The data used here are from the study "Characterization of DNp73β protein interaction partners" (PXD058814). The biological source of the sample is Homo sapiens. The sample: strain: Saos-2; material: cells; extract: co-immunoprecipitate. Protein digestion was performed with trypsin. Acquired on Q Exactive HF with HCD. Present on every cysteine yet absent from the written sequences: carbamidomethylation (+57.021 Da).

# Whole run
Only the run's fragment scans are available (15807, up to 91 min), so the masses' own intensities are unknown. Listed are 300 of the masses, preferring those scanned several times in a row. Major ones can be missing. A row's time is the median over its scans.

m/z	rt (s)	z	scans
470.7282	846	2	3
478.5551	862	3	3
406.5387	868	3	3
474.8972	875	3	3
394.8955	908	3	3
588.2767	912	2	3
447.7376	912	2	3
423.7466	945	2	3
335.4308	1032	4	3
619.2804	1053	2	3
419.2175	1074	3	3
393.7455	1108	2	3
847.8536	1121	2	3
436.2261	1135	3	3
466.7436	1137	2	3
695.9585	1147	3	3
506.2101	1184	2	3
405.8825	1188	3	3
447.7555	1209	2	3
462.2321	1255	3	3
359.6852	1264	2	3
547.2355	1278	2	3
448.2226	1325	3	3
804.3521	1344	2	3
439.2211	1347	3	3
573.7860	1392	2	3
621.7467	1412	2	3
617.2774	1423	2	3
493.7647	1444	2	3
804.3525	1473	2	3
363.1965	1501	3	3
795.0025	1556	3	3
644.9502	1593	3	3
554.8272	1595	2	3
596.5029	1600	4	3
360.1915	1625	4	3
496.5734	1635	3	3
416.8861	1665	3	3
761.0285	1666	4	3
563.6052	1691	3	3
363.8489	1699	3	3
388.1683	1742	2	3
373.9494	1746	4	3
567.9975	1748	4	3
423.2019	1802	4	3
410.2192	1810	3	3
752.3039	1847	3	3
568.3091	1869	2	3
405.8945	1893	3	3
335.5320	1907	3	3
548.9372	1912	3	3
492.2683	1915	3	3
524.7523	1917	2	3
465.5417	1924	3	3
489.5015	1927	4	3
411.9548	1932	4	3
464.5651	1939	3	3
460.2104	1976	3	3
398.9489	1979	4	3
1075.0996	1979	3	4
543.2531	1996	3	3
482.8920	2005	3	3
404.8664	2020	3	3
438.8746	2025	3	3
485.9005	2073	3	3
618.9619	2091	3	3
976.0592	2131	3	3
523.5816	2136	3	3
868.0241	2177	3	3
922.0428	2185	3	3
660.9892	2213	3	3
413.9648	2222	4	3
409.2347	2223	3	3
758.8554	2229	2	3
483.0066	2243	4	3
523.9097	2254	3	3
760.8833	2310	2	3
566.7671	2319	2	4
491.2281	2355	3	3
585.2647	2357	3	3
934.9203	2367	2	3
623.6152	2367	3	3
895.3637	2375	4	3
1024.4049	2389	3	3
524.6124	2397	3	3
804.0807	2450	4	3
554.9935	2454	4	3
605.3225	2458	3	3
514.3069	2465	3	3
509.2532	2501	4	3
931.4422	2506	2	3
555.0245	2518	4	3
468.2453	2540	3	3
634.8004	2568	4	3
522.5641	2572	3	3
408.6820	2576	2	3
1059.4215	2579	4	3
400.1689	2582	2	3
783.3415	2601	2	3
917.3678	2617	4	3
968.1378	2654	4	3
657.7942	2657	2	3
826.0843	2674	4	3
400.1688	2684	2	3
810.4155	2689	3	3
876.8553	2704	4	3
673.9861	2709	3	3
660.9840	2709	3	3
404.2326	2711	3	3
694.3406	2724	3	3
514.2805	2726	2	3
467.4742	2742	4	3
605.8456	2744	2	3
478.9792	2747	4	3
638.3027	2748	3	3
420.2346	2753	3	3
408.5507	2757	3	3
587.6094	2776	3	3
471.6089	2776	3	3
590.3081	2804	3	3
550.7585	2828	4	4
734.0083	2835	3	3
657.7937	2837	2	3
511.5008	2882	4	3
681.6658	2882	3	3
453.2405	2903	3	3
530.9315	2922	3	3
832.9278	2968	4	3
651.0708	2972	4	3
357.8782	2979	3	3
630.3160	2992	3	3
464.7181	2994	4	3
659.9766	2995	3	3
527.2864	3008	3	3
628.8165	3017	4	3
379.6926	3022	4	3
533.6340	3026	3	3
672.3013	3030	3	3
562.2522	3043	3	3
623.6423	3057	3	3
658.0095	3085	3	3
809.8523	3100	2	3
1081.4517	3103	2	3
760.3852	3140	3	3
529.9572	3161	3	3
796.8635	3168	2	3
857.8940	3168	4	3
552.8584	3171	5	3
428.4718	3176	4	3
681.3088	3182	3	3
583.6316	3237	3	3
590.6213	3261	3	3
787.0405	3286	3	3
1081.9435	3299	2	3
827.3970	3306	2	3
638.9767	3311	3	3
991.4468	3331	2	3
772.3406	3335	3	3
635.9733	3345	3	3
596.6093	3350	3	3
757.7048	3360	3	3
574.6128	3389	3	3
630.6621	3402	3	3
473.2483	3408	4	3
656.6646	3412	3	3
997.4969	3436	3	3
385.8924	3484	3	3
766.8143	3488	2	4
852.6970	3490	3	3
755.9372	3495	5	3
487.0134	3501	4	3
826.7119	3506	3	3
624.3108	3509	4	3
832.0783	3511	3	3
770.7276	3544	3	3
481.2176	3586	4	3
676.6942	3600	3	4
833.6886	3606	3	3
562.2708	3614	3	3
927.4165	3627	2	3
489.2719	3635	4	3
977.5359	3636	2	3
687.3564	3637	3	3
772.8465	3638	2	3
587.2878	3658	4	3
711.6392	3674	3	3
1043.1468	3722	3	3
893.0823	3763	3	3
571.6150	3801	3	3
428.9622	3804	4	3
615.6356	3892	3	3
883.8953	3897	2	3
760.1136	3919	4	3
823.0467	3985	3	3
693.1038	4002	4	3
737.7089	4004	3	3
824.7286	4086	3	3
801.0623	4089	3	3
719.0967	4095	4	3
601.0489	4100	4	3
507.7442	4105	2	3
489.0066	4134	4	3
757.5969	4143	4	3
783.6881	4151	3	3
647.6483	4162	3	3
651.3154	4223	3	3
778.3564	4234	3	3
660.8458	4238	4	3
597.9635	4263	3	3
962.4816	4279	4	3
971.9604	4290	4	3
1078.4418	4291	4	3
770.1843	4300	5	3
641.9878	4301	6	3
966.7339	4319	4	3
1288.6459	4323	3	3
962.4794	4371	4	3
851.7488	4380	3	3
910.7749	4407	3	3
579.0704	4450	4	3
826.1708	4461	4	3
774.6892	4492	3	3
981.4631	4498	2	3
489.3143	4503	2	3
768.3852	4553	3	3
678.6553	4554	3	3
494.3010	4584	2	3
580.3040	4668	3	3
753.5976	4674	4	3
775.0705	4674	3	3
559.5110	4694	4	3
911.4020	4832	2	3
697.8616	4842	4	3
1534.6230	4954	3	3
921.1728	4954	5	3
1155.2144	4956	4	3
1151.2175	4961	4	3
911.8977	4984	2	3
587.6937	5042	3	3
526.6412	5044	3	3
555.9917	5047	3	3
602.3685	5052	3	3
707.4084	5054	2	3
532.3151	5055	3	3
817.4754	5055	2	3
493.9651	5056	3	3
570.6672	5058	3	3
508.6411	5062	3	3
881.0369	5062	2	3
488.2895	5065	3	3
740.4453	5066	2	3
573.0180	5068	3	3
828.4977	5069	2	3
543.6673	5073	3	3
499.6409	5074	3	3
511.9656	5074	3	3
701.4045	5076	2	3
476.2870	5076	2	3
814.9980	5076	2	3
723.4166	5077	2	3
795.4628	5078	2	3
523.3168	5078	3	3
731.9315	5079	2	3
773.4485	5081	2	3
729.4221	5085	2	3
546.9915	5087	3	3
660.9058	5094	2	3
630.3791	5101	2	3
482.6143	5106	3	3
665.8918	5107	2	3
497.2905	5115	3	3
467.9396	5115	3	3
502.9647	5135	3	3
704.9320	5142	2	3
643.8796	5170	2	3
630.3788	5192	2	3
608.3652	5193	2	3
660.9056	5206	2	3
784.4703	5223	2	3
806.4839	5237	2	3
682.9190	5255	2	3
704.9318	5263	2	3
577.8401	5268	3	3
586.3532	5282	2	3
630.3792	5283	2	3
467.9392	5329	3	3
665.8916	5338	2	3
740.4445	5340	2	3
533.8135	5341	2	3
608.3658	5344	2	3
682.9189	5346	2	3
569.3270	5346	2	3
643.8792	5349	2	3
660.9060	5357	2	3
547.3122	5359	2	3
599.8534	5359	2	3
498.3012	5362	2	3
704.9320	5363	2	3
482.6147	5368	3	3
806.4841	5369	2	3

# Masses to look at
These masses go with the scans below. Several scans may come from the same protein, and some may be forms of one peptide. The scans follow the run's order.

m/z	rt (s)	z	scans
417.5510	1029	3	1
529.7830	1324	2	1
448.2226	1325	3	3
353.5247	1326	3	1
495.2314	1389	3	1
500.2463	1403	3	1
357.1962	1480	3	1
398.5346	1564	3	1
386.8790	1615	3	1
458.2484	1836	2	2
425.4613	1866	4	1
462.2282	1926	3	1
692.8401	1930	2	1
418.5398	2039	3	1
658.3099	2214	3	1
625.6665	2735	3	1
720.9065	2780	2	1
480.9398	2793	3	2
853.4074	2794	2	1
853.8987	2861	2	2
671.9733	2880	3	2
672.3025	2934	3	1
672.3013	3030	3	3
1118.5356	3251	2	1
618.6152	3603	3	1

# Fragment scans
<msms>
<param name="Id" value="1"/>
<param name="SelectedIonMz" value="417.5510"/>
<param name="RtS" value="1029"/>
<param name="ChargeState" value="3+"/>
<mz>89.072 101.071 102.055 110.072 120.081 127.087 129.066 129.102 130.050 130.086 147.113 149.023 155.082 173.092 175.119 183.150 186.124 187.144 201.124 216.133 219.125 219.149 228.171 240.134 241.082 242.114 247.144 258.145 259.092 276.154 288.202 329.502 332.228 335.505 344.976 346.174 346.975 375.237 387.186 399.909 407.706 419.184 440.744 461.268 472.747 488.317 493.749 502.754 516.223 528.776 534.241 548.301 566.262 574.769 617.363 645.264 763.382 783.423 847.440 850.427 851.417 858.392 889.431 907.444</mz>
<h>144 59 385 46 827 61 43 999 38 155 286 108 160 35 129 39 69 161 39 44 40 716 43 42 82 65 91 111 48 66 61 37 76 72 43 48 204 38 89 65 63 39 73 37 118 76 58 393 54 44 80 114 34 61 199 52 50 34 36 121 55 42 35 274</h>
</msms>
Possible sequences:
- FVPGSSQSEGKK: 99%
Peak annotations: 129.102 -> y(1)-H2O+, 120.081 -> imm. F, 219.149 -> a(2)+, 502.754 -> y(10)++, 102.055 -> imm. E, 147.113 -> y(1)+, 907.444 -> y(9)+, 155.082 -> int PG, 130.086 -> y(1)-NH3+, 850.427 -> y(8)+, 548.301 -> y(5)+, 247.144 -> b(2)+, 332.228 -> y(3)+, 335.505 -> y(10)+++, 186.124 -> int GK, 242.114 -> int PGS, 127.087 -> int PG-CO, 101.071 -> imm. Q, 493.749 -> y(10)-H2O++, 763.382 -> y(7)+, 461.268 -> y(4)+, 889.431 -> y(9)-H2O+

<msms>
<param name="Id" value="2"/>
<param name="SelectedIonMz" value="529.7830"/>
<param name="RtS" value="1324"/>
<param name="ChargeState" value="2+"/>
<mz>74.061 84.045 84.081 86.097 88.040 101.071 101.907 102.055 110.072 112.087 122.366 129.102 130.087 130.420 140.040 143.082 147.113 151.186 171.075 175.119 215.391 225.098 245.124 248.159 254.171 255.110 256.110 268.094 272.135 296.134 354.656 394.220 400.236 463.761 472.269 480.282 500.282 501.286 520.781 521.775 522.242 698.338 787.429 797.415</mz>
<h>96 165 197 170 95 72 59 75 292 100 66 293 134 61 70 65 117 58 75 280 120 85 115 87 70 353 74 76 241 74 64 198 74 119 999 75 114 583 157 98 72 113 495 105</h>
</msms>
Possible sequences:
- DRPETVVSR: 99%
Peak annotations: 472.269 -> y(8)++, 787.429 -> y(7)+, 255.110 -> b(2)-NH3+, 175.119 -> y(1)+, 272.135 -> b(2)+, 394.220 -> y(7)++, 84.045 -> imm. E-H2O, 520.781 -> precursor-H2O++, 463.761 -> y(8)-NH3++, 245.124 -> y(2)-NH3+, 797.415 -> b(7)+, 112.087 -> imm. R-NH3, 74.061 -> imm. T, 88.040 -> a(1)+, 102.055 -> imm. E

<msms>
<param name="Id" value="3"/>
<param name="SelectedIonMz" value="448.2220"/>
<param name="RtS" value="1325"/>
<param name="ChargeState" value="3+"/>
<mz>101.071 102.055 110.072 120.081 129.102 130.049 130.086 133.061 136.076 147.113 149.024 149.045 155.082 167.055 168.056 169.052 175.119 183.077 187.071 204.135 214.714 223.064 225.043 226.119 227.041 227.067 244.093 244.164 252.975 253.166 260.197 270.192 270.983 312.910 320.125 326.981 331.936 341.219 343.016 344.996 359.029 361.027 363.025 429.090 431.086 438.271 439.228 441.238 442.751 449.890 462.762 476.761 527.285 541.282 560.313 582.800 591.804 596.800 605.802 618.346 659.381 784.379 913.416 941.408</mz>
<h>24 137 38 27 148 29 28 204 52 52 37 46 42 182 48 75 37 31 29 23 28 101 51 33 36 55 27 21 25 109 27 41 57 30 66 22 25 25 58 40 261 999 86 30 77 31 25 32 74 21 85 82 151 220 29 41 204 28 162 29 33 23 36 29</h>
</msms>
Possible sequences:
- LRPTRPCAEEN: 99%
Peak annotations: 541.282 -> b(9)++, 133.061 -> y(1)+, 605.802 -> b(10)++, 102.055 -> imm. E, 253.166 -> b(2)-NH3+, 476.761 -> b(8)++, 270.192 -> b(2)+, 175.119 -> b(3)-H2O++, 441.238 -> b(7)++, 596.800 -> b(10)-H2O++, 244.093 -> y(2)-H2O+

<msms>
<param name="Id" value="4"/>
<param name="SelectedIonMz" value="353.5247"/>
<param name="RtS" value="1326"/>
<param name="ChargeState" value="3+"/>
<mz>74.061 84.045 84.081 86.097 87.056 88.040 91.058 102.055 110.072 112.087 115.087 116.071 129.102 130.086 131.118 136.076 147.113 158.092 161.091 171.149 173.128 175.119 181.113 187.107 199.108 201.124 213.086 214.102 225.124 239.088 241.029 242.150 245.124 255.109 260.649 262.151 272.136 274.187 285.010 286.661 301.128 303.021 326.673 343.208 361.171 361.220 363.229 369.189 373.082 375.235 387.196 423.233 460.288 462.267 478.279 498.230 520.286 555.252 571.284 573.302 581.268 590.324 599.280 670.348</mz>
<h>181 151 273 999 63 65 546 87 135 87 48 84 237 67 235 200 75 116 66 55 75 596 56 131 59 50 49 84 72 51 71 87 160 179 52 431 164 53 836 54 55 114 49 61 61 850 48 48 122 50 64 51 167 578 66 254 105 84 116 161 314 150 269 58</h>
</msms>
Possible sequences:
- DRPETVVSR: 99%
Peak annotations: 361.220 -> y(3)+, 175.119 -> y(1)+, 262.151 -> y(2)+, 581.268 -> b(5)-H2O+, 599.280 -> b(5)+, 498.230 -> b(4)+, 74.061 -> imm. T, 255.109 -> b(2)-NH3+, 460.288 -> y(4)+, 272.136 -> b(2)+, 245.124 -> y(2)-NH3+, 84.045 -> imm. E-H2O, 571.284 -> a(5)+, 158.092 -> y(1)-NH3+, 102.055 -> imm. E, 112.087 -> imm. R-NH3, 88.040 -> a(1)+, 343.208 -> y(3)-H2O+, 181.113 -> y(3)++, 369.189 -> b(3)+

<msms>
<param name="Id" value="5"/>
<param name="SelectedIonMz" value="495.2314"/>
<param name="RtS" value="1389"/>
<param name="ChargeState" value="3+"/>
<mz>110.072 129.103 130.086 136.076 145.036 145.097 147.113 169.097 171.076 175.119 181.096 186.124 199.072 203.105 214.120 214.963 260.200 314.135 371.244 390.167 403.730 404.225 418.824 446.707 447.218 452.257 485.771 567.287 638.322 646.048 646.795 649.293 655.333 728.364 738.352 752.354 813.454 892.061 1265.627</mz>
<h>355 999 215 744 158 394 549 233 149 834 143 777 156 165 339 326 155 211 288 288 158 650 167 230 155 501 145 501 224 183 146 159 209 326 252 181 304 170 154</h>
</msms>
Possible sequences:
- NVESTNSNAYTQR: 99%
Peak annotations: 175.119 -> y(1)+, 186.124 -> a(2)+, 136.076 -> imm. Y, 404.225 -> y(3)+, 567.287 -> y(4)+, 214.120 -> b(2)+, 638.322 -> y(5)+, 752.354 -> y(6)+

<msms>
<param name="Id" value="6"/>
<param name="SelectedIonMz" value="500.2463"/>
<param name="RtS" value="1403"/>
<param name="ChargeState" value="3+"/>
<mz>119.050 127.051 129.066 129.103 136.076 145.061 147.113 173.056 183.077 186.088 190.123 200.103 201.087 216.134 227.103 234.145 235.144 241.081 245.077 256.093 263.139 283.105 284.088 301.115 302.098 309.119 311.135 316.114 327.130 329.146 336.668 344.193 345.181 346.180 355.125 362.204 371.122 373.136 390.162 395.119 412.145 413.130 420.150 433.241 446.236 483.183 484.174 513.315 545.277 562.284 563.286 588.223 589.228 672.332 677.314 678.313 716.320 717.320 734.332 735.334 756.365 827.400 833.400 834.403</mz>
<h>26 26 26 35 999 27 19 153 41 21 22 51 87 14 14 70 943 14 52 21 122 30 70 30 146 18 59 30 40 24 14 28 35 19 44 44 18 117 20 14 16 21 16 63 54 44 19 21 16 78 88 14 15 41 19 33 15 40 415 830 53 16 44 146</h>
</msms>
Possible sequences:
- RVGPSSGDAPEPSSR: 60%
Peak annotations: 446.236 -> y(4)+, 756.365 -> b(8)+, 672.332 -> y(6)+, 827.400 -> b(9)+, 336.668 -> y(6)++

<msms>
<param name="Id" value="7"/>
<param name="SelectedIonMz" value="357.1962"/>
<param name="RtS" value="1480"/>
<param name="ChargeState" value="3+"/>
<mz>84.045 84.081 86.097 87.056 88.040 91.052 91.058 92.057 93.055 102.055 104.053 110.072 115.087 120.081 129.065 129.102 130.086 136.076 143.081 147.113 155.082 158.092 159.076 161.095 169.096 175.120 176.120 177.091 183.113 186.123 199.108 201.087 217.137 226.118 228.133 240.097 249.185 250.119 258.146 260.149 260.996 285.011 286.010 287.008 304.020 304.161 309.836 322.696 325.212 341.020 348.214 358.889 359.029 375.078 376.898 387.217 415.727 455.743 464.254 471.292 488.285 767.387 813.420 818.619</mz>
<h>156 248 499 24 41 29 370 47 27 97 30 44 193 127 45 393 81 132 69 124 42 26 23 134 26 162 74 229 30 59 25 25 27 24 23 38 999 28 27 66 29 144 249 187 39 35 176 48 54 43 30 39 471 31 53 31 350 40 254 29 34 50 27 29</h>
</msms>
Possible sequences:
- AAPGEALRER: 99%
Peak annotations: 86.097 -> imm. L/I, 415.727 -> y(7)++, 464.254 -> y(8)++, 115.087 -> a(2)+, 309.836 -> y(8)+++, 175.120 -> y(1)+, 84.045 -> imm. E-H2O, 102.055 -> imm. E, 143.081 -> b(2)+, 322.696 -> y(5)++, 455.743 -> y(8)-NH3++, 304.161 -> y(2)+, 387.217 -> y(6)++, 813.420 -> y(7)-NH3+, 158.092 -> y(1)-NH3+, 226.118 -> int APG

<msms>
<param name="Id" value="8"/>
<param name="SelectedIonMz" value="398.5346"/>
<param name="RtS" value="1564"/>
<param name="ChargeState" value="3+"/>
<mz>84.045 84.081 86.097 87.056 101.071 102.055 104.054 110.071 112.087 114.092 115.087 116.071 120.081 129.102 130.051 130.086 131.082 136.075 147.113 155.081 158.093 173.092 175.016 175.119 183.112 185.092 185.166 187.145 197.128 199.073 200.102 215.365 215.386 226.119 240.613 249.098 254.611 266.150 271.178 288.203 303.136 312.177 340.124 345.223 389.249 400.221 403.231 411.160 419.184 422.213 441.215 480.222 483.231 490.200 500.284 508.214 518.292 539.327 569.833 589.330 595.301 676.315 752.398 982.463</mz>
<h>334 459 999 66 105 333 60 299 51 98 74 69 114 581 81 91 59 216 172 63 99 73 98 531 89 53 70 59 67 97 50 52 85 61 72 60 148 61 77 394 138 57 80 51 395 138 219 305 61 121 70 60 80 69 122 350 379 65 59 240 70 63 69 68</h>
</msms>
Possible sequences:
- N[Deamidated]SHAPPAETIR: 95%
Peak annotations: 86.097 -> imm. L/I, 175.119 -> y(1)+, 389.249 -> y(3)+, 288.203 -> y(2)+, 518.292 -> y(4)+, 508.214 -> b(5)+, 84.045 -> imm. E-H2O, 102.055 -> imm. E, 411.160 -> b(4)+, 110.071 -> imm. H, 589.330 -> y(5)+, 254.611 -> b(5)++, 303.136 -> b(6)++, 500.284 -> y(4)-H2O+, 158.093 -> y(1)-NH3+, 340.124 -> b(3)+, 271.178 -> y(2)-NH3+, 490.200 -> b(5)-H2O+, 266.150 -> int APP, 480.222 -> a(5)+, 112.087 -> imm. R-NH3

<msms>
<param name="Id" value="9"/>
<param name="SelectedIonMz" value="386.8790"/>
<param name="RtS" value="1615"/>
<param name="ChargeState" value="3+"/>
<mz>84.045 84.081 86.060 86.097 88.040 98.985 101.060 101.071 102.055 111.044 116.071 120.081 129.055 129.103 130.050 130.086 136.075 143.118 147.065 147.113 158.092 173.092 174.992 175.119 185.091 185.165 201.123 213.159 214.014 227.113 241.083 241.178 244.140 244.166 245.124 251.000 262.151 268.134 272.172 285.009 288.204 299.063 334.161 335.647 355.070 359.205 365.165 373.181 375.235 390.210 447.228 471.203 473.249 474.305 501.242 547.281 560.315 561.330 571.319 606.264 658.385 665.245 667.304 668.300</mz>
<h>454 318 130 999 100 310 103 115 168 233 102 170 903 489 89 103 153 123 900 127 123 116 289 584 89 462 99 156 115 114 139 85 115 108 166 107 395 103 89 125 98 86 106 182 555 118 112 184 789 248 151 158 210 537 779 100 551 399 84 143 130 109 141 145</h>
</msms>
Possible sequences:
- SREQPSVLSR: 99%
Peak annotations: 86.097 -> imm. L/I, 375.235 -> y(3)+, 501.242 -> b(4)+, 175.119 -> y(1)+, 474.305 -> y(4)+, 84.045 -> imm. E-H2O, 561.330 -> y(5)+, 262.151 -> y(2)+, 473.249 -> a(4)+, 373.181 -> b(3)+, 102.055 -> imm. E, 245.124 -> y(2)-NH3+, 668.300 -> b(6)-NH3+, 667.304 -> b(6)-H2O+, 658.385 -> y(6)+, 158.092 -> y(1)-NH3+, 244.140 -> b(2)+, 101.071 -> imm. Q, 227.113 -> b(2)-NH3+, 334.161 -> b(6)-H2O++

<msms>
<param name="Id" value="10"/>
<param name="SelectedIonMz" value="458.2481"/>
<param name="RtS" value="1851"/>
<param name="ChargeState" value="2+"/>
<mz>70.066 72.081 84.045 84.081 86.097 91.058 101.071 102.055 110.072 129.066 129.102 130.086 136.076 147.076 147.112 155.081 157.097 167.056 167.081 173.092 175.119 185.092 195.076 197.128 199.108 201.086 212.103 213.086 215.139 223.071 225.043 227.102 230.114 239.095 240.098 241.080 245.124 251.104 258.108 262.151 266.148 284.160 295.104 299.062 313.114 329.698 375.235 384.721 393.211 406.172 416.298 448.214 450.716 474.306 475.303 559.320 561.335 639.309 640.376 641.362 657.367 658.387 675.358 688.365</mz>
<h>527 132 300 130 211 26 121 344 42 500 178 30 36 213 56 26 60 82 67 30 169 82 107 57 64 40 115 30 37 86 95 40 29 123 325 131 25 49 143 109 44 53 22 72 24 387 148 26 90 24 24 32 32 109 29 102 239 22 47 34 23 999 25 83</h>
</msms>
Relative to scan 9, this peptide measures about 243.13 Da lighter. Recurring here: that scan's y(1)+, y(2)+, y(3)+, y(4)+, y(5)+ and y(6)+. Shifted by that mass: that scan's b(4)+ to 258.108 (b(2)+ here).
Possible sequences:
- EQPSVLSR: 99%
Peak annotations: 658.387 -> y(6)+, 70.066 -> imm. P, 329.698 -> y(6)++, 102.055 -> a(1)+, 240.098 -> b(2)-H2O+, 84.045 -> imm. E-H2O, 561.335 -> y(5)+, 86.097 -> imm. L/I, 175.119 -> y(1)+, 375.235 -> y(3)+, 258.108 -> b(2)+, 72.081 -> imm. V, 241.080 -> b(2)-NH3+, 101.071 -> imm. Q, 474.306 -> y(4)+, 262.151 -> y(2)+, 185.092 -> int PS, 167.081 -> int PS-H2O, 157.097 -> int PS-CO, 284.160 -> int PSV, 640.376 -> y(6)-H2O+, 266.148 -> int PSV-H2O, 641.362 -> y(6)-NH3+, 230.114 -> a(2)+, 384.721 -> y(7)-H2O++, 245.124 -> y(2)-NH3+

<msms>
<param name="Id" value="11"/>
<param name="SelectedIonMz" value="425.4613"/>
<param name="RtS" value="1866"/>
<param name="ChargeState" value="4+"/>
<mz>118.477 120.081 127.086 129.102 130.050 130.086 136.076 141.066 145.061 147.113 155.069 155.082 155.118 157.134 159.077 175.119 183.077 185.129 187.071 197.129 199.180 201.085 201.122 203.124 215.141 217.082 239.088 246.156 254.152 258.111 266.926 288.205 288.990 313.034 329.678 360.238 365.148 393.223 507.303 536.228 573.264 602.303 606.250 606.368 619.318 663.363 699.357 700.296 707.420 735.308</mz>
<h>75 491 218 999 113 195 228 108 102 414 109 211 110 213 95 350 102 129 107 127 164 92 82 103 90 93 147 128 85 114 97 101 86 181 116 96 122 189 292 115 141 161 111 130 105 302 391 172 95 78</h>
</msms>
Possible sequences:
- ADKASDTSSETVFGKR: 90%
Peak annotations: 120.081 -> imm. F, 175.119 -> y(1)+, 507.303 -> y(4)+, 606.368 -> y(5)+, 187.071 -> b(2)+, 360.238 -> y(3)+, 159.077 -> a(2)+, 707.420 -> y(6)+, 254.152 -> y(4)++

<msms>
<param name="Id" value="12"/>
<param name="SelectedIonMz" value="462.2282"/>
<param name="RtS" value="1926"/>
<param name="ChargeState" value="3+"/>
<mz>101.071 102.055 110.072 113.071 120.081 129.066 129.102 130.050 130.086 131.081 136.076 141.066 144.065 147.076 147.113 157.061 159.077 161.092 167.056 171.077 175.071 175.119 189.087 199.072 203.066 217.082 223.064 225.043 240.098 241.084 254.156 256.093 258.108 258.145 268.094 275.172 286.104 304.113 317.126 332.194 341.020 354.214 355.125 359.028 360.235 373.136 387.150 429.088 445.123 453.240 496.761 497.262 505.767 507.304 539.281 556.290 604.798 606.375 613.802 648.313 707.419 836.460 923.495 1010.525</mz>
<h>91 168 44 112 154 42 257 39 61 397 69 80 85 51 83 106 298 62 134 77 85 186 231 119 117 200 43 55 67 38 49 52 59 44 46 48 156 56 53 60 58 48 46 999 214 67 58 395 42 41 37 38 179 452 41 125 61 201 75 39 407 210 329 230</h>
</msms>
Against scan 11, this peptide measures about 314.15 Da lighter. The peaks in common include that scan's y(1)+, y(3)+, y(4)+, y(4)++, y(5)+ and y(6)+.
Possible sequences:
- ASDTSSETVFGKR: 99%
Peak annotations: 507.304 -> y(4)+, 707.419 -> y(6)+, 131.081 -> a(2)+, 923.495 -> y(8)+, 159.077 -> b(2)+, 189.087 -> int TS, 1010.525 -> y(9)+, 360.235 -> y(3)+, 836.460 -> y(7)+, 606.375 -> y(5)+, 217.082 -> int DT, 175.119 -> y(1)+, 505.767 -> y(9)++, 102.055 -> imm. E, 286.104 -> int SDT-H2O, 120.081 -> imm. F, 556.290 -> y(10)++, 199.072 -> int DT-H2O, 203.066 -> int SD, 157.061 -> int SS-H2O, 175.071 -> int SS, 141.066 -> b(2)-H2O+, 171.077 -> int TS-H2O, 613.802 -> y(11)++, 161.092 -> int TS-CO, 604.798 -> y(11)-H2O++, 304.113 -> int SDT, 256.093 -> b(3)-H2O+, 147.076 -> int SS-CO, 254.156 -> y(4)++, 354.214 -> y(6)++, 648.313 -> y(12)-H2O++, 497.262 -> y(9)-H2O++ iso1, 496.761 -> y(9)-H2O++

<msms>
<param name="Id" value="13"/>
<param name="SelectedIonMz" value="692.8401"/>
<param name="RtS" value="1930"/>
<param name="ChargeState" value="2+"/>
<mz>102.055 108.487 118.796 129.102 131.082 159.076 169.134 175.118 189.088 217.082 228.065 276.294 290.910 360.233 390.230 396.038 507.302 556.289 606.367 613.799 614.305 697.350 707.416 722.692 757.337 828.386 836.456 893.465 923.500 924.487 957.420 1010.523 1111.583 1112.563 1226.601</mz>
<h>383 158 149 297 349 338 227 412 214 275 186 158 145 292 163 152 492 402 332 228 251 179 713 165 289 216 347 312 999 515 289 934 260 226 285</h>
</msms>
The same neutral mass as scan 12, in a different charge state and at about the same time. Recurring here: scan 12's y(4)+, y(5)+, y(6)+, y(7)+, y(8)+, y(9)+, y(10)++ and y(11)++.
Possible sequences:
- ASDTSSETVFGKR: 99%
Peak annotations: 923.500 -> y(8)+, 1010.523 -> y(9)+, 707.416 -> y(6)+, 507.302 -> y(4)+, 175.118 -> y(1)+, 556.289 -> y(10)++, 102.055 -> imm. E, 131.082 -> a(2)+, 836.456 -> y(7)+, 159.076 -> b(2)+, 606.367 -> y(5)+, 360.233 -> y(3)+, 1226.601 -> y(11)+, 217.082 -> int DT, 1111.583 -> y(10)+, 614.305 -> y(11)++ iso1, 613.799 -> y(11)++, 189.088 -> int TS

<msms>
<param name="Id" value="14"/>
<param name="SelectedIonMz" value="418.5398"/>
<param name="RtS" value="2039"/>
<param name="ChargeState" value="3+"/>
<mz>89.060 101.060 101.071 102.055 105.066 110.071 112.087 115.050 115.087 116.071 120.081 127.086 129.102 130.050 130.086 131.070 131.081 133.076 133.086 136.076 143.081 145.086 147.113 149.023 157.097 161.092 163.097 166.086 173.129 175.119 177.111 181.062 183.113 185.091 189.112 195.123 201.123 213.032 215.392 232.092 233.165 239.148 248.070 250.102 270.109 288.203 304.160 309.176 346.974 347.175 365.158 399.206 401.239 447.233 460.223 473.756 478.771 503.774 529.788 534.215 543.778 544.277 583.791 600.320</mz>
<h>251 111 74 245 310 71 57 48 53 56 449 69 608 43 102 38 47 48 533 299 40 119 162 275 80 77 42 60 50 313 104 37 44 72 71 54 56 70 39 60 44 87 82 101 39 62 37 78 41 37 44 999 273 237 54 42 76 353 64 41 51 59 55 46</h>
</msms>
Possible sequences:
- SCLFEQGTRR: 99%
Peak annotations: 120.081 -> imm. F, 503.774 -> y(8)++, 175.119 -> y(1)+, 102.055 -> imm. E, 447.233 -> y(7)++, 248.070 -> b(2)+, 309.176 -> y(5)++, 101.071 -> imm. Q, 112.087 -> imm. R-NH3, 583.791 -> y(9)++, 600.320 -> y(5)-NH3+

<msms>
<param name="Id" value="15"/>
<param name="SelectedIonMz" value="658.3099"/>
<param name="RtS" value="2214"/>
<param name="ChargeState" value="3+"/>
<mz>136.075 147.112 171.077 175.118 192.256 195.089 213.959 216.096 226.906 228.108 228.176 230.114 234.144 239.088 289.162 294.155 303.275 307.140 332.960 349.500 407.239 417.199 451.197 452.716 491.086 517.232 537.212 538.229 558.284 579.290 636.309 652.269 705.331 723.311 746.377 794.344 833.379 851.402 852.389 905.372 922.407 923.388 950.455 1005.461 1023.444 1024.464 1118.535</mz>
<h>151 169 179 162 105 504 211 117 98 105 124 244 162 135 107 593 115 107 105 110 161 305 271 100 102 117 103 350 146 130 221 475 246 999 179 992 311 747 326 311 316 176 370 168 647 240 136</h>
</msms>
Possible sequences:
- GHVLGN[Deamidated]GSQVTQAANSGCSK: 95%
Peak annotations: 723.311 -> y(7)+, 794.344 -> y(8)+, 851.402 -> b(9)+, 1023.444 -> y(10)+, 294.155 -> b(3)+, 195.089 -> b(2)+, 652.269 -> y(6)+, 950.455 -> b(10)+, 538.229 -> y(5)+, 922.407 -> y(9)+, 905.372 -> y(9)-NH3+, 833.379 -> b(9)-H2O+, 417.199 -> b(9)-H2O++, 451.197 -> y(4)+, 705.331 -> b(8)-H2O+, 230.114 -> int TQ, 636.309 -> b(7)+, 147.112 -> y(1)+, 234.144 -> y(2)+, 407.239 -> b(4)+, 579.290 -> b(6)+, 216.096 -> int SQ

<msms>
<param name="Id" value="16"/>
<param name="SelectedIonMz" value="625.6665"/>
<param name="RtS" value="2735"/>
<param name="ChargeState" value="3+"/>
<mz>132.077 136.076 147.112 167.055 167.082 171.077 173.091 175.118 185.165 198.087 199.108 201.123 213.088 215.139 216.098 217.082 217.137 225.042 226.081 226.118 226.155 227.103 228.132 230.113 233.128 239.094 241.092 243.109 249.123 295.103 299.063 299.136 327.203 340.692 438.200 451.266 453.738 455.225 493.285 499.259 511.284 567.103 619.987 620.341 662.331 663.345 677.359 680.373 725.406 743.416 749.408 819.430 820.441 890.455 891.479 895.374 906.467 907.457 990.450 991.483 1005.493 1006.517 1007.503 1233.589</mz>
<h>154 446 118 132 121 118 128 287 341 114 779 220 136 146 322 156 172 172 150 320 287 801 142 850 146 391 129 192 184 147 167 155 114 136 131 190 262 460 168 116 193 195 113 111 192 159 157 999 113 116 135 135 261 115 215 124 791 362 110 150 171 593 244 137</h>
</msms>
Possible sequences:
- LVNTTITPEPEPKPQPN: 90%
Peak annotations: 680.373 -> y(6)+, 230.113 -> y(2)+, 906.467 -> y(8)+, 455.225 -> y(4)+, 185.165 -> a(2)+, 453.738 -> y(8)++, 511.284 -> b(5)-H2O+, 451.266 -> int PKPQ, 663.345 -> y(6)-NH3+, 677.359 -> int PEPKPQ, 213.088 -> y(2)-NH3+, 340.692 -> y(6)++, 438.200 -> y(4)-NH3+, 327.203 -> b(3)+, 619.987 -> precursor-NH3+++

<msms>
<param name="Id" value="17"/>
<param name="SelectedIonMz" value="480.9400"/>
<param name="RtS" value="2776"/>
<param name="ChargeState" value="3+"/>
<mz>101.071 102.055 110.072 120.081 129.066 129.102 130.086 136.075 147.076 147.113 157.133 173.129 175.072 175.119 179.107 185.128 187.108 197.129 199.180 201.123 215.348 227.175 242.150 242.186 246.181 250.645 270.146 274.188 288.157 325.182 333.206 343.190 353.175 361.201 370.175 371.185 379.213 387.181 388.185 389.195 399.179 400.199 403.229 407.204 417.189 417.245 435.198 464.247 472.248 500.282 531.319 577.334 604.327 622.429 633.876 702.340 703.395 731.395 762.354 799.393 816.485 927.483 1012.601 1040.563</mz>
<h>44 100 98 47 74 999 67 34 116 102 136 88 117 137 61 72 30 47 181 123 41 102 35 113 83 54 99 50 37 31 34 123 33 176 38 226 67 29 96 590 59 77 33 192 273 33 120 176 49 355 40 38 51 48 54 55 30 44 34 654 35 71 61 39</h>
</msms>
Possible sequences:
- SSIIIKPSDPVER: 99%
Peak annotations: 799.393 -> y(7)+, 500.282 -> y(4)+, 464.247 -> y(8)++, 175.119 -> y(1)+, 175.072 -> b(2)+, 147.076 -> a(2)+, 102.055 -> imm. E, 270.146 -> b(3)-H2O+, 400.199 -> y(7)++, 927.483 -> y(8)+, 702.340 -> y(6)+, 633.876 -> y(11)++, 250.645 -> y(4)++, 1040.563 -> y(9)+, 577.334 -> y(10)++, 288.157 -> b(3)+, 403.229 -> y(3)+

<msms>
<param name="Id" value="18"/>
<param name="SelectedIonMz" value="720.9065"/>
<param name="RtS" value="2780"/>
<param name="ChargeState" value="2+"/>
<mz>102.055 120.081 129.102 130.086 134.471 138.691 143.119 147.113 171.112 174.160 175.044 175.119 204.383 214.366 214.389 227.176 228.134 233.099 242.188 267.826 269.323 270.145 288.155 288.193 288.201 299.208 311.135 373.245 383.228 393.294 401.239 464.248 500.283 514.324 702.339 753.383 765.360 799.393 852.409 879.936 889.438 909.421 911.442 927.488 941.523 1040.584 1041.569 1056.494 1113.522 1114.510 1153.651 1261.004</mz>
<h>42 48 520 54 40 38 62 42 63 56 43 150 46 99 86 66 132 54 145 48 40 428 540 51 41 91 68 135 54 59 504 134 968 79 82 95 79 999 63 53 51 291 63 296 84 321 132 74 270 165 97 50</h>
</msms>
The same neutral mass as scan 17, in a different charge state and at about the same time. Shared peaks include that scan's b(3)+, y(1)+, y(4)+, y(6)+, y(7)+, y(8)+ and y(8)++.
Possible sequences:
- SSIIIKPSDPVER: 99%
Peak annotations: 799.393 -> y(7)+, 500.283 -> y(4)+, 288.155 -> b(3)+, 401.239 -> b(4)+, 270.145 -> b(3)-H2O+, 927.488 -> y(8)+, 175.119 -> y(1)+, 242.188 -> int IK, 373.245 -> a(4)+, 464.248 -> y(8)++, 1153.651 -> y(10)+, 941.523 -> b(9)+, 702.339 -> y(6)+, 514.324 -> b(5)+, 227.176 -> int II, 383.228 -> b(4)-H2O+, 102.055 -> imm. E

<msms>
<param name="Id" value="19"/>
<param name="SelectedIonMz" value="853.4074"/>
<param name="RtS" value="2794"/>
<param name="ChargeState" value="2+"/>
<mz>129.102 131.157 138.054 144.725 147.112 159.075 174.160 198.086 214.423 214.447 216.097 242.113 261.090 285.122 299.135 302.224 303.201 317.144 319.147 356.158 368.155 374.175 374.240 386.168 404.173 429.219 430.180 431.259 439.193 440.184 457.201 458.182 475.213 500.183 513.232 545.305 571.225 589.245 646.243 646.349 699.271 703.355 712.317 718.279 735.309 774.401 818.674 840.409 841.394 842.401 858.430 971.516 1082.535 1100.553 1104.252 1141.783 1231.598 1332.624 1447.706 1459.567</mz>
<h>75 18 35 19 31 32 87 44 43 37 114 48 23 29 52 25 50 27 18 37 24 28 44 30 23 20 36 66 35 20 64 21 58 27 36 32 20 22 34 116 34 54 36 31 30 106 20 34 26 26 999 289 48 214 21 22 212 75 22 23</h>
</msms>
Possible sequences:
- ASTNTMELPDTNGAGVK: 99%
Peak annotations: 858.430 -> y(9)+, 971.516 -> y(10)+, 1100.553 -> y(11)+, 1231.598 -> y(12)+, 646.349 -> y(7)+, 216.097 -> int TN, 1332.624 -> y(13)+, 129.102 -> y(1)-H2O+, 431.259 -> y(5)+, 457.201 -> b(5)-H2O+, 475.213 -> b(5)+, 299.135 -> int TNT-H2O, 303.201 -> y(3)+, 242.113 -> b(3)-H2O+, 1082.535 -> y(11)-H2O+, 198.086 -> int TN-H2O, 374.240 -> y(4)+, 356.158 -> b(4)-H2O+, 840.409 -> y(9)-H2O+, 159.075 -> b(2)+, 545.305 -> y(6)+, 718.279 -> b(7)-NH3+, 147.112 -> y(1)+, 374.175 -> int MEL, 317.144 -> int TNT, 842.401 -> y(9)-NH3+ iso1, 841.394 -> y(9)-NH3+, 261.090 -> int ME, 404.173 -> int STNT, 458.182 -> b(5)-NH3+

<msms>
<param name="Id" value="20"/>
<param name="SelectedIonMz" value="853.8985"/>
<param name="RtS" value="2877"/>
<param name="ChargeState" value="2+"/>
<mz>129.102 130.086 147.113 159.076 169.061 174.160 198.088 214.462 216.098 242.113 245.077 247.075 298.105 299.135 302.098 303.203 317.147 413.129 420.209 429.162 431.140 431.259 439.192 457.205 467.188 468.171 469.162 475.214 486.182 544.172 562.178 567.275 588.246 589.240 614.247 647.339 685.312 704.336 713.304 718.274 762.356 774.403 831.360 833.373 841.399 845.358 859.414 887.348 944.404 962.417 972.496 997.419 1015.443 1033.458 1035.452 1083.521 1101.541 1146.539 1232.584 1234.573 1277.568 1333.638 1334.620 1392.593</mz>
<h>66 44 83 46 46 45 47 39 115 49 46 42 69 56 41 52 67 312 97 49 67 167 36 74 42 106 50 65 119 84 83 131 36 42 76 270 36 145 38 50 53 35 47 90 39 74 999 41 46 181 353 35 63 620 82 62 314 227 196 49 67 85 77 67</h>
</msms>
Against scan 19, this peptide measures about 0.98 Da heavier. The peaks in common include that scan's b(2)+, b(5)+, y(1)+, y(3)+ and y(5)+. Shifted by that mass: that scan's y(7)+ to 647.339, y(9)+ to 859.414, y(10)+ to 972.496, y(11)+ to 1101.541, y(12)+ to 1232.584.
Possible sequences:
- ASTNTMELPDTN[Deamidated]GAGVK: 98%
Peak annotations: 859.414 -> y(9)+, 972.496 -> y(10)+, 1101.541 -> y(11)+, 647.339 -> y(7)+, 1232.584 -> y(12)+, 431.259 -> y(5)+, 486.182 -> int PDTN[Deamidated]G, 216.098 -> int TN, 1333.638 -> y(13)+, 147.113 -> y(1)+, 457.205 -> b(5)-H2O+, 317.147 -> int TNT, 129.102 -> y(1)-H2O+, 475.214 -> b(5)+, 1083.521 -> y(11)-H2O+, 299.135 -> int TNT-H2O, 762.356 -> y(8)+, 303.203 -> y(3)+, 718.274 -> b(7)-NH3+, 242.113 -> b(3)-H2O+, 429.162 -> int PDTN[Deamidated], 831.360 -> b(8)-NH3+, 198.088 -> int TN-H2O, 159.076 -> b(2)+, 130.086 -> y(1)-NH3+, 841.399 -> y(9)-H2O+, 588.246 -> b(6)-H2O+

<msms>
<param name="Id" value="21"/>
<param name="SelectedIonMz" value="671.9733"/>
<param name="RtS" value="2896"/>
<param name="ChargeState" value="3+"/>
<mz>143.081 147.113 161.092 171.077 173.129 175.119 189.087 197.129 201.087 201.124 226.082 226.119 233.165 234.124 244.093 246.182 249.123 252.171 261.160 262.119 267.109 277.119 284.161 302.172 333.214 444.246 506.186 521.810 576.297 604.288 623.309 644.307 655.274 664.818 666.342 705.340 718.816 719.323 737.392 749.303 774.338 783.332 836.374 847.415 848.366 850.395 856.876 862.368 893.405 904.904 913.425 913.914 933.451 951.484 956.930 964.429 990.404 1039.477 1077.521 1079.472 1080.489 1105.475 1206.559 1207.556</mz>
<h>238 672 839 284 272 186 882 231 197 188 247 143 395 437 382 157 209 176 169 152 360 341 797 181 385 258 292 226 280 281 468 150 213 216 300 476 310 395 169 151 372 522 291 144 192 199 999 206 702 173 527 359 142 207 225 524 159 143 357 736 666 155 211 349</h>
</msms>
Possible sequences:
- TSLFENDKDAGMENESVK: 99%
Peak annotations: 856.876 -> y(15)++, 189.087 -> b(2)+, 161.092 -> a(2)+, 284.161 -> b(3)-H2O+, 1079.472 -> y(10)+, 893.405 -> y(8)+, 147.113 -> y(1)+, 913.425 -> y(16)++, 964.429 -> y(9)+, 783.332 -> y(14)++, 705.340 -> y(6)+, 233.165 -> int LF-CO, 719.323 -> y(13)++ iso1, 333.214 -> y(3)+, 244.093 -> int EN, 774.338 -> y(14)-H2O++, 1207.556 -> y(11)+, 277.119 -> int FE, 718.816 -> y(13)++, 506.186 -> int FEND, 836.374 -> y(7)+, 171.077 -> b(2)-H2O+, 604.288 -> y(11)++, 576.297 -> y(5)+, 173.129 -> int SL-CO, 444.246 -> y(4)-H2O+, 226.082 -> int EN-H2O, 956.930 -> y(17)++, 249.123 -> int FE-CO, 848.366 -> y(15)-NH3++, 201.124 -> int SL, 302.172 -> b(3)+, 904.904 -> y(16)-NH3++, 261.160 -> int LF, 246.182 -> y(2)+

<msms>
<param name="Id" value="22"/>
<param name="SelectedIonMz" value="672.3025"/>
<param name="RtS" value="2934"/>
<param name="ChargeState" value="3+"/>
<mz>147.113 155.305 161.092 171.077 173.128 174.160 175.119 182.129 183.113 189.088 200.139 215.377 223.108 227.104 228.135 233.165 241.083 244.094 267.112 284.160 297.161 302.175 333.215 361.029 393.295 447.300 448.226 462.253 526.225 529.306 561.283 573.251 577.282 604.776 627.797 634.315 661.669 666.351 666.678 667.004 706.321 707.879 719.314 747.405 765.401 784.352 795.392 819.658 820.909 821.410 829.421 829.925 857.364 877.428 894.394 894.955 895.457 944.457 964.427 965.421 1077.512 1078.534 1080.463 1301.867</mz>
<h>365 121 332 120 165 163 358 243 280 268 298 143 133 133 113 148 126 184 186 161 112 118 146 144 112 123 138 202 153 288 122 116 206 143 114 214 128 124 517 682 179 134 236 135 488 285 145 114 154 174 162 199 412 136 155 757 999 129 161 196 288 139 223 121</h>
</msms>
Against scan 21, this peptide measures about 0.99 Da heavier. Recurring here: that scan's b(2)+, b(3)+, y(1)+ and y(3)+. Shifted by that mass: that scan's y(5)+ to 577.282, y(6)+ to 706.321, y(8)+ to 894.394, y(9)+ to 965.421, y(10)+ to 1080.463.
Possible sequences:
- TSLFENDKDAGMEN[Deamidated]ESVK: 99%
Peak annotations: 857.364 -> y(15)++, 147.113 -> y(1)+, 161.092 -> a(2)+, 189.088 -> b(2)+, 719.314 -> y(13)++, 1080.463 -> y(10)+, 577.282 -> y(5)+, 462.253 -> y(4)+, 965.421 -> y(9)+, 244.094 -> int DAG, 706.321 -> y(6)+, 284.160 -> b(3)-H2O+, 894.394 -> y(8)+, 333.215 -> y(3)+, 604.776 -> y(11)++, 171.077 -> b(2)-H2O+, 302.175 -> b(3)+

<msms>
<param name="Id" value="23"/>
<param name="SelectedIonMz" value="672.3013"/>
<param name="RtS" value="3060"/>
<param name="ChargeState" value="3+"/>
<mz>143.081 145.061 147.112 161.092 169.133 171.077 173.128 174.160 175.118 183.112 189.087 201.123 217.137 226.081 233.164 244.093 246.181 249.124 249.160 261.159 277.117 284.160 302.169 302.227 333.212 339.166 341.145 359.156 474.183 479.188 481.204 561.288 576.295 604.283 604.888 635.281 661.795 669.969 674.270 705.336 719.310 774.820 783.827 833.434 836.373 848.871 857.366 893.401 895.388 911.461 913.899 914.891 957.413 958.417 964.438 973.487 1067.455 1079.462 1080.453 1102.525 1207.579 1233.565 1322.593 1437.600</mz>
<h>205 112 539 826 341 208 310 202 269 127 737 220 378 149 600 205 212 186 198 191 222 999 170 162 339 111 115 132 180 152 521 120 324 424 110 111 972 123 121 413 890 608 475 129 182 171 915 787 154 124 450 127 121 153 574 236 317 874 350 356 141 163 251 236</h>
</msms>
The same precursor as scan 22, but 2 min later. A modification may sit on another residue here, which would move the fragments between the two sites. Recurring here: that scan's b(2)+, b(3)+, y(1)+, y(3)+, y(13)++ and y(15)++.
Possible sequences:
- TSLFEN[Deamidated]DKDAGMENESVK: 99%
Peak annotations: 284.160 -> b(3)-H2O+, 661.795 -> y(12)++, 857.366 -> y(15)++, 719.310 -> y(13)++, 1079.462 -> y(10)+, 161.092 -> a(2)+, 893.401 -> y(8)+, 189.087 -> b(2)+, 774.820 -> y(14)-H2O++, 233.164 -> int LF-CO, 964.438 -> y(9)+, 147.112 -> y(1)+, 783.827 -> y(14)++, 913.899 -> y(16)++, 604.283 -> y(11)++, 705.336 -> y(6)+, 333.212 -> y(3)+, 576.295 -> y(5)+, 173.128 -> int SL-CO, 1322.593 -> y(12)+, 1437.600 -> y(13)+, 277.117 -> int FE, 201.123 -> int SL, 246.181 -> y(2)+, 171.077 -> b(2)-H2O+, 244.093 -> int EN, 261.159 -> int LF, 249.124 -> int FE-CO, 836.373 -> y(7)+, 474.183 -> int N[Deamidated]DKD, 302.169 -> b(3)+, 226.081 -> int EN-H2O, 359.156 -> int N[Deamidated]DK, 183.112 -> int SL-H2O, 957.413 -> y(17)++

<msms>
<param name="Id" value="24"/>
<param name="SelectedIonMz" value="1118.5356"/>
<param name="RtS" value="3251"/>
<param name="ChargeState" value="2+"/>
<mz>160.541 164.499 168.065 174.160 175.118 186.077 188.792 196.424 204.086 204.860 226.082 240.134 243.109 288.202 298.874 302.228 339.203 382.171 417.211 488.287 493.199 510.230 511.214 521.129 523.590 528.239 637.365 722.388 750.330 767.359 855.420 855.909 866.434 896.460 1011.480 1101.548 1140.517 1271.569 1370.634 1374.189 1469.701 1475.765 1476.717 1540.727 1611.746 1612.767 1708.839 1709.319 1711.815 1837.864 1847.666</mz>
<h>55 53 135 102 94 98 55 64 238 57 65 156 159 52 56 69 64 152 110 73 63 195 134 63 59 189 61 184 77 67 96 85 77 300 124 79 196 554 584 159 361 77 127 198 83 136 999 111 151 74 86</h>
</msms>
Possible sequences:
- EGVNQPAAVVMEDSSPHEALR: 99%
Peak annotations: 1708.839 -> y(16)+, 1370.634 -> y(12)+, 1271.569 -> y(11)+, 1469.701 -> y(13)+, 896.460 -> y(8)+, 1540.727 -> y(14)+, 1140.517 -> y(10)+, 510.230 -> b(5)-H2O+, 528.239 -> b(5)+, 722.388 -> y(6)+, 243.109 -> int NQ, 240.134 -> int PAA, 382.171 -> b(4)-H2O+, 511.214 -> b(5)-NH3+, 1011.480 -> y(9)+, 175.118 -> y(1)+, 1611.746 -> b(16)+, 866.434 -> b(9)+, 750.330 -> b(8)-NH3+, 488.287 -> y(4)+, 767.359 -> b(8)+, 339.203 -> int PAAV, 288.202 -> y(2)+

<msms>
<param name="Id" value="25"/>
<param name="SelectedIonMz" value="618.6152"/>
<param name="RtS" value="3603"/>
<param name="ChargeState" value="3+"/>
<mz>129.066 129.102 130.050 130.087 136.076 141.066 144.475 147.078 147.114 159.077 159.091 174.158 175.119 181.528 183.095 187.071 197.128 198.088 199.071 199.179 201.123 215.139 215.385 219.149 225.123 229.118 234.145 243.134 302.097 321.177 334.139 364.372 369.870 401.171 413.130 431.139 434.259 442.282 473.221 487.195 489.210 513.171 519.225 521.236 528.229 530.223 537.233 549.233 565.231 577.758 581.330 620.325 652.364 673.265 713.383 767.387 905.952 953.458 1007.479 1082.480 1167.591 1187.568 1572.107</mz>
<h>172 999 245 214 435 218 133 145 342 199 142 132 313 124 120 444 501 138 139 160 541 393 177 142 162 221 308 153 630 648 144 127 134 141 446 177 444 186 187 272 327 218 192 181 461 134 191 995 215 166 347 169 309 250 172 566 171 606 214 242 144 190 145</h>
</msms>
Possible sequences:
- ELEN[Deamidated]GEVEGEDAFLSSK: 90%
Peak annotations: 129.102 -> y(1)-H2O+, 321.177 -> y(3)+, 302.097 -> int EN[Deamidated]G, 953.458 -> y(9)+, 767.387 -> y(7)+, 434.259 -> y(4)+, 215.139 -> a(2)+, 581.330 -> y(5)+, 147.114 -> y(1)+, 652.364 -> y(6)+, 234.145 -> y(2)+, 487.195 -> b(4)+, 673.265 -> b(6)+, 1082.480 -> y(10)+, 130.087 -> y(1)-NH3+, 431.139 -> int EN[Deamidated]GE, 225.123 -> b(2)-H2O+, 243.134 -> b(2)+, 334.139 -> int DAF

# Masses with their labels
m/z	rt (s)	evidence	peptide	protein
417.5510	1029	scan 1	FVPGSSQSEGKK	LUZP1
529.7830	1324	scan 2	DRPETVVSR	LUZP1
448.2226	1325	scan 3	LRPTRPCAEEN	LUZP1
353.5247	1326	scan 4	DRPETVVSR	LUZP1
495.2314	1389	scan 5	NVESTNSNAYTQR	LUZP1
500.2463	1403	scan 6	RVGPSSGDAPEPSSR (uncertain)	LUZP1, if the peptide is right
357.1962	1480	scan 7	AAPGEALRER	LUZP1
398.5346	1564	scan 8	N[Deamidated]SHAPPAETIR	LUZP1
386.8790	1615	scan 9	SREQPSVLSR	LUZP1
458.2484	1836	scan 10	EQPSVLSR	LUZP1
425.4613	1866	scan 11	ADKASDTSSETVFGKR	LUZP1
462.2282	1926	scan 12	ASDTSSETVFGKR	LUZP1
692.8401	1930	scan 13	ASDTSSETVFGKR	LUZP1
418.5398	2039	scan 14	SCLFEQGTRR	LUZP1
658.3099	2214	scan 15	GHVLGN[Deamidated]GSQVTQAANSGCSK	LUZP1
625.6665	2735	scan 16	LVNTTITPEPEPKPQPN	LUZP1
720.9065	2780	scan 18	SSIIIKPSDPVER	LUZP1
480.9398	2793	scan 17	SSIIIKPSDPVER	LUZP1
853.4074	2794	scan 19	ASTNTMELPDTNGAGVK	LUZP1
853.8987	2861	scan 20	ASTNTMELPDTN[Deamidated]GAGVK	LUZP1
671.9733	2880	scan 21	TSLFENDKDAGMENESVK	LUZP1
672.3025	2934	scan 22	TSLFENDKDAGMEN[Deamidated]ESVK	LUZP1
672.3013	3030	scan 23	TSLFEN[Deamidated]DKDAGMENESVK	LUZP1
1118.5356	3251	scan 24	EGVNQPAAVVMEDSSPHEALR	LUZP1
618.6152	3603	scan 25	ELEN[Deamidated]GEVEGEDAFLSSK	LUZP1

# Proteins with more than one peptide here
- Scans 1, 2, 3, 4, 5, 7, 8, 9, 10, 11, 12, 13, 14, 15, 16, 17, 18, 19, 20, 21, 22, 23, 24 and 25: 18 peptides of Leucine zipper protein 1 (LUZP1, Q86V48). These scans cover residues 352-368, 455-476, 527-562, 625-645, 673-689, 702-719, 723-739, 808-817, 868-900, 943-955, 968-977 and 1066-1076 of its 1076 residues. Scan 6 may belong here too.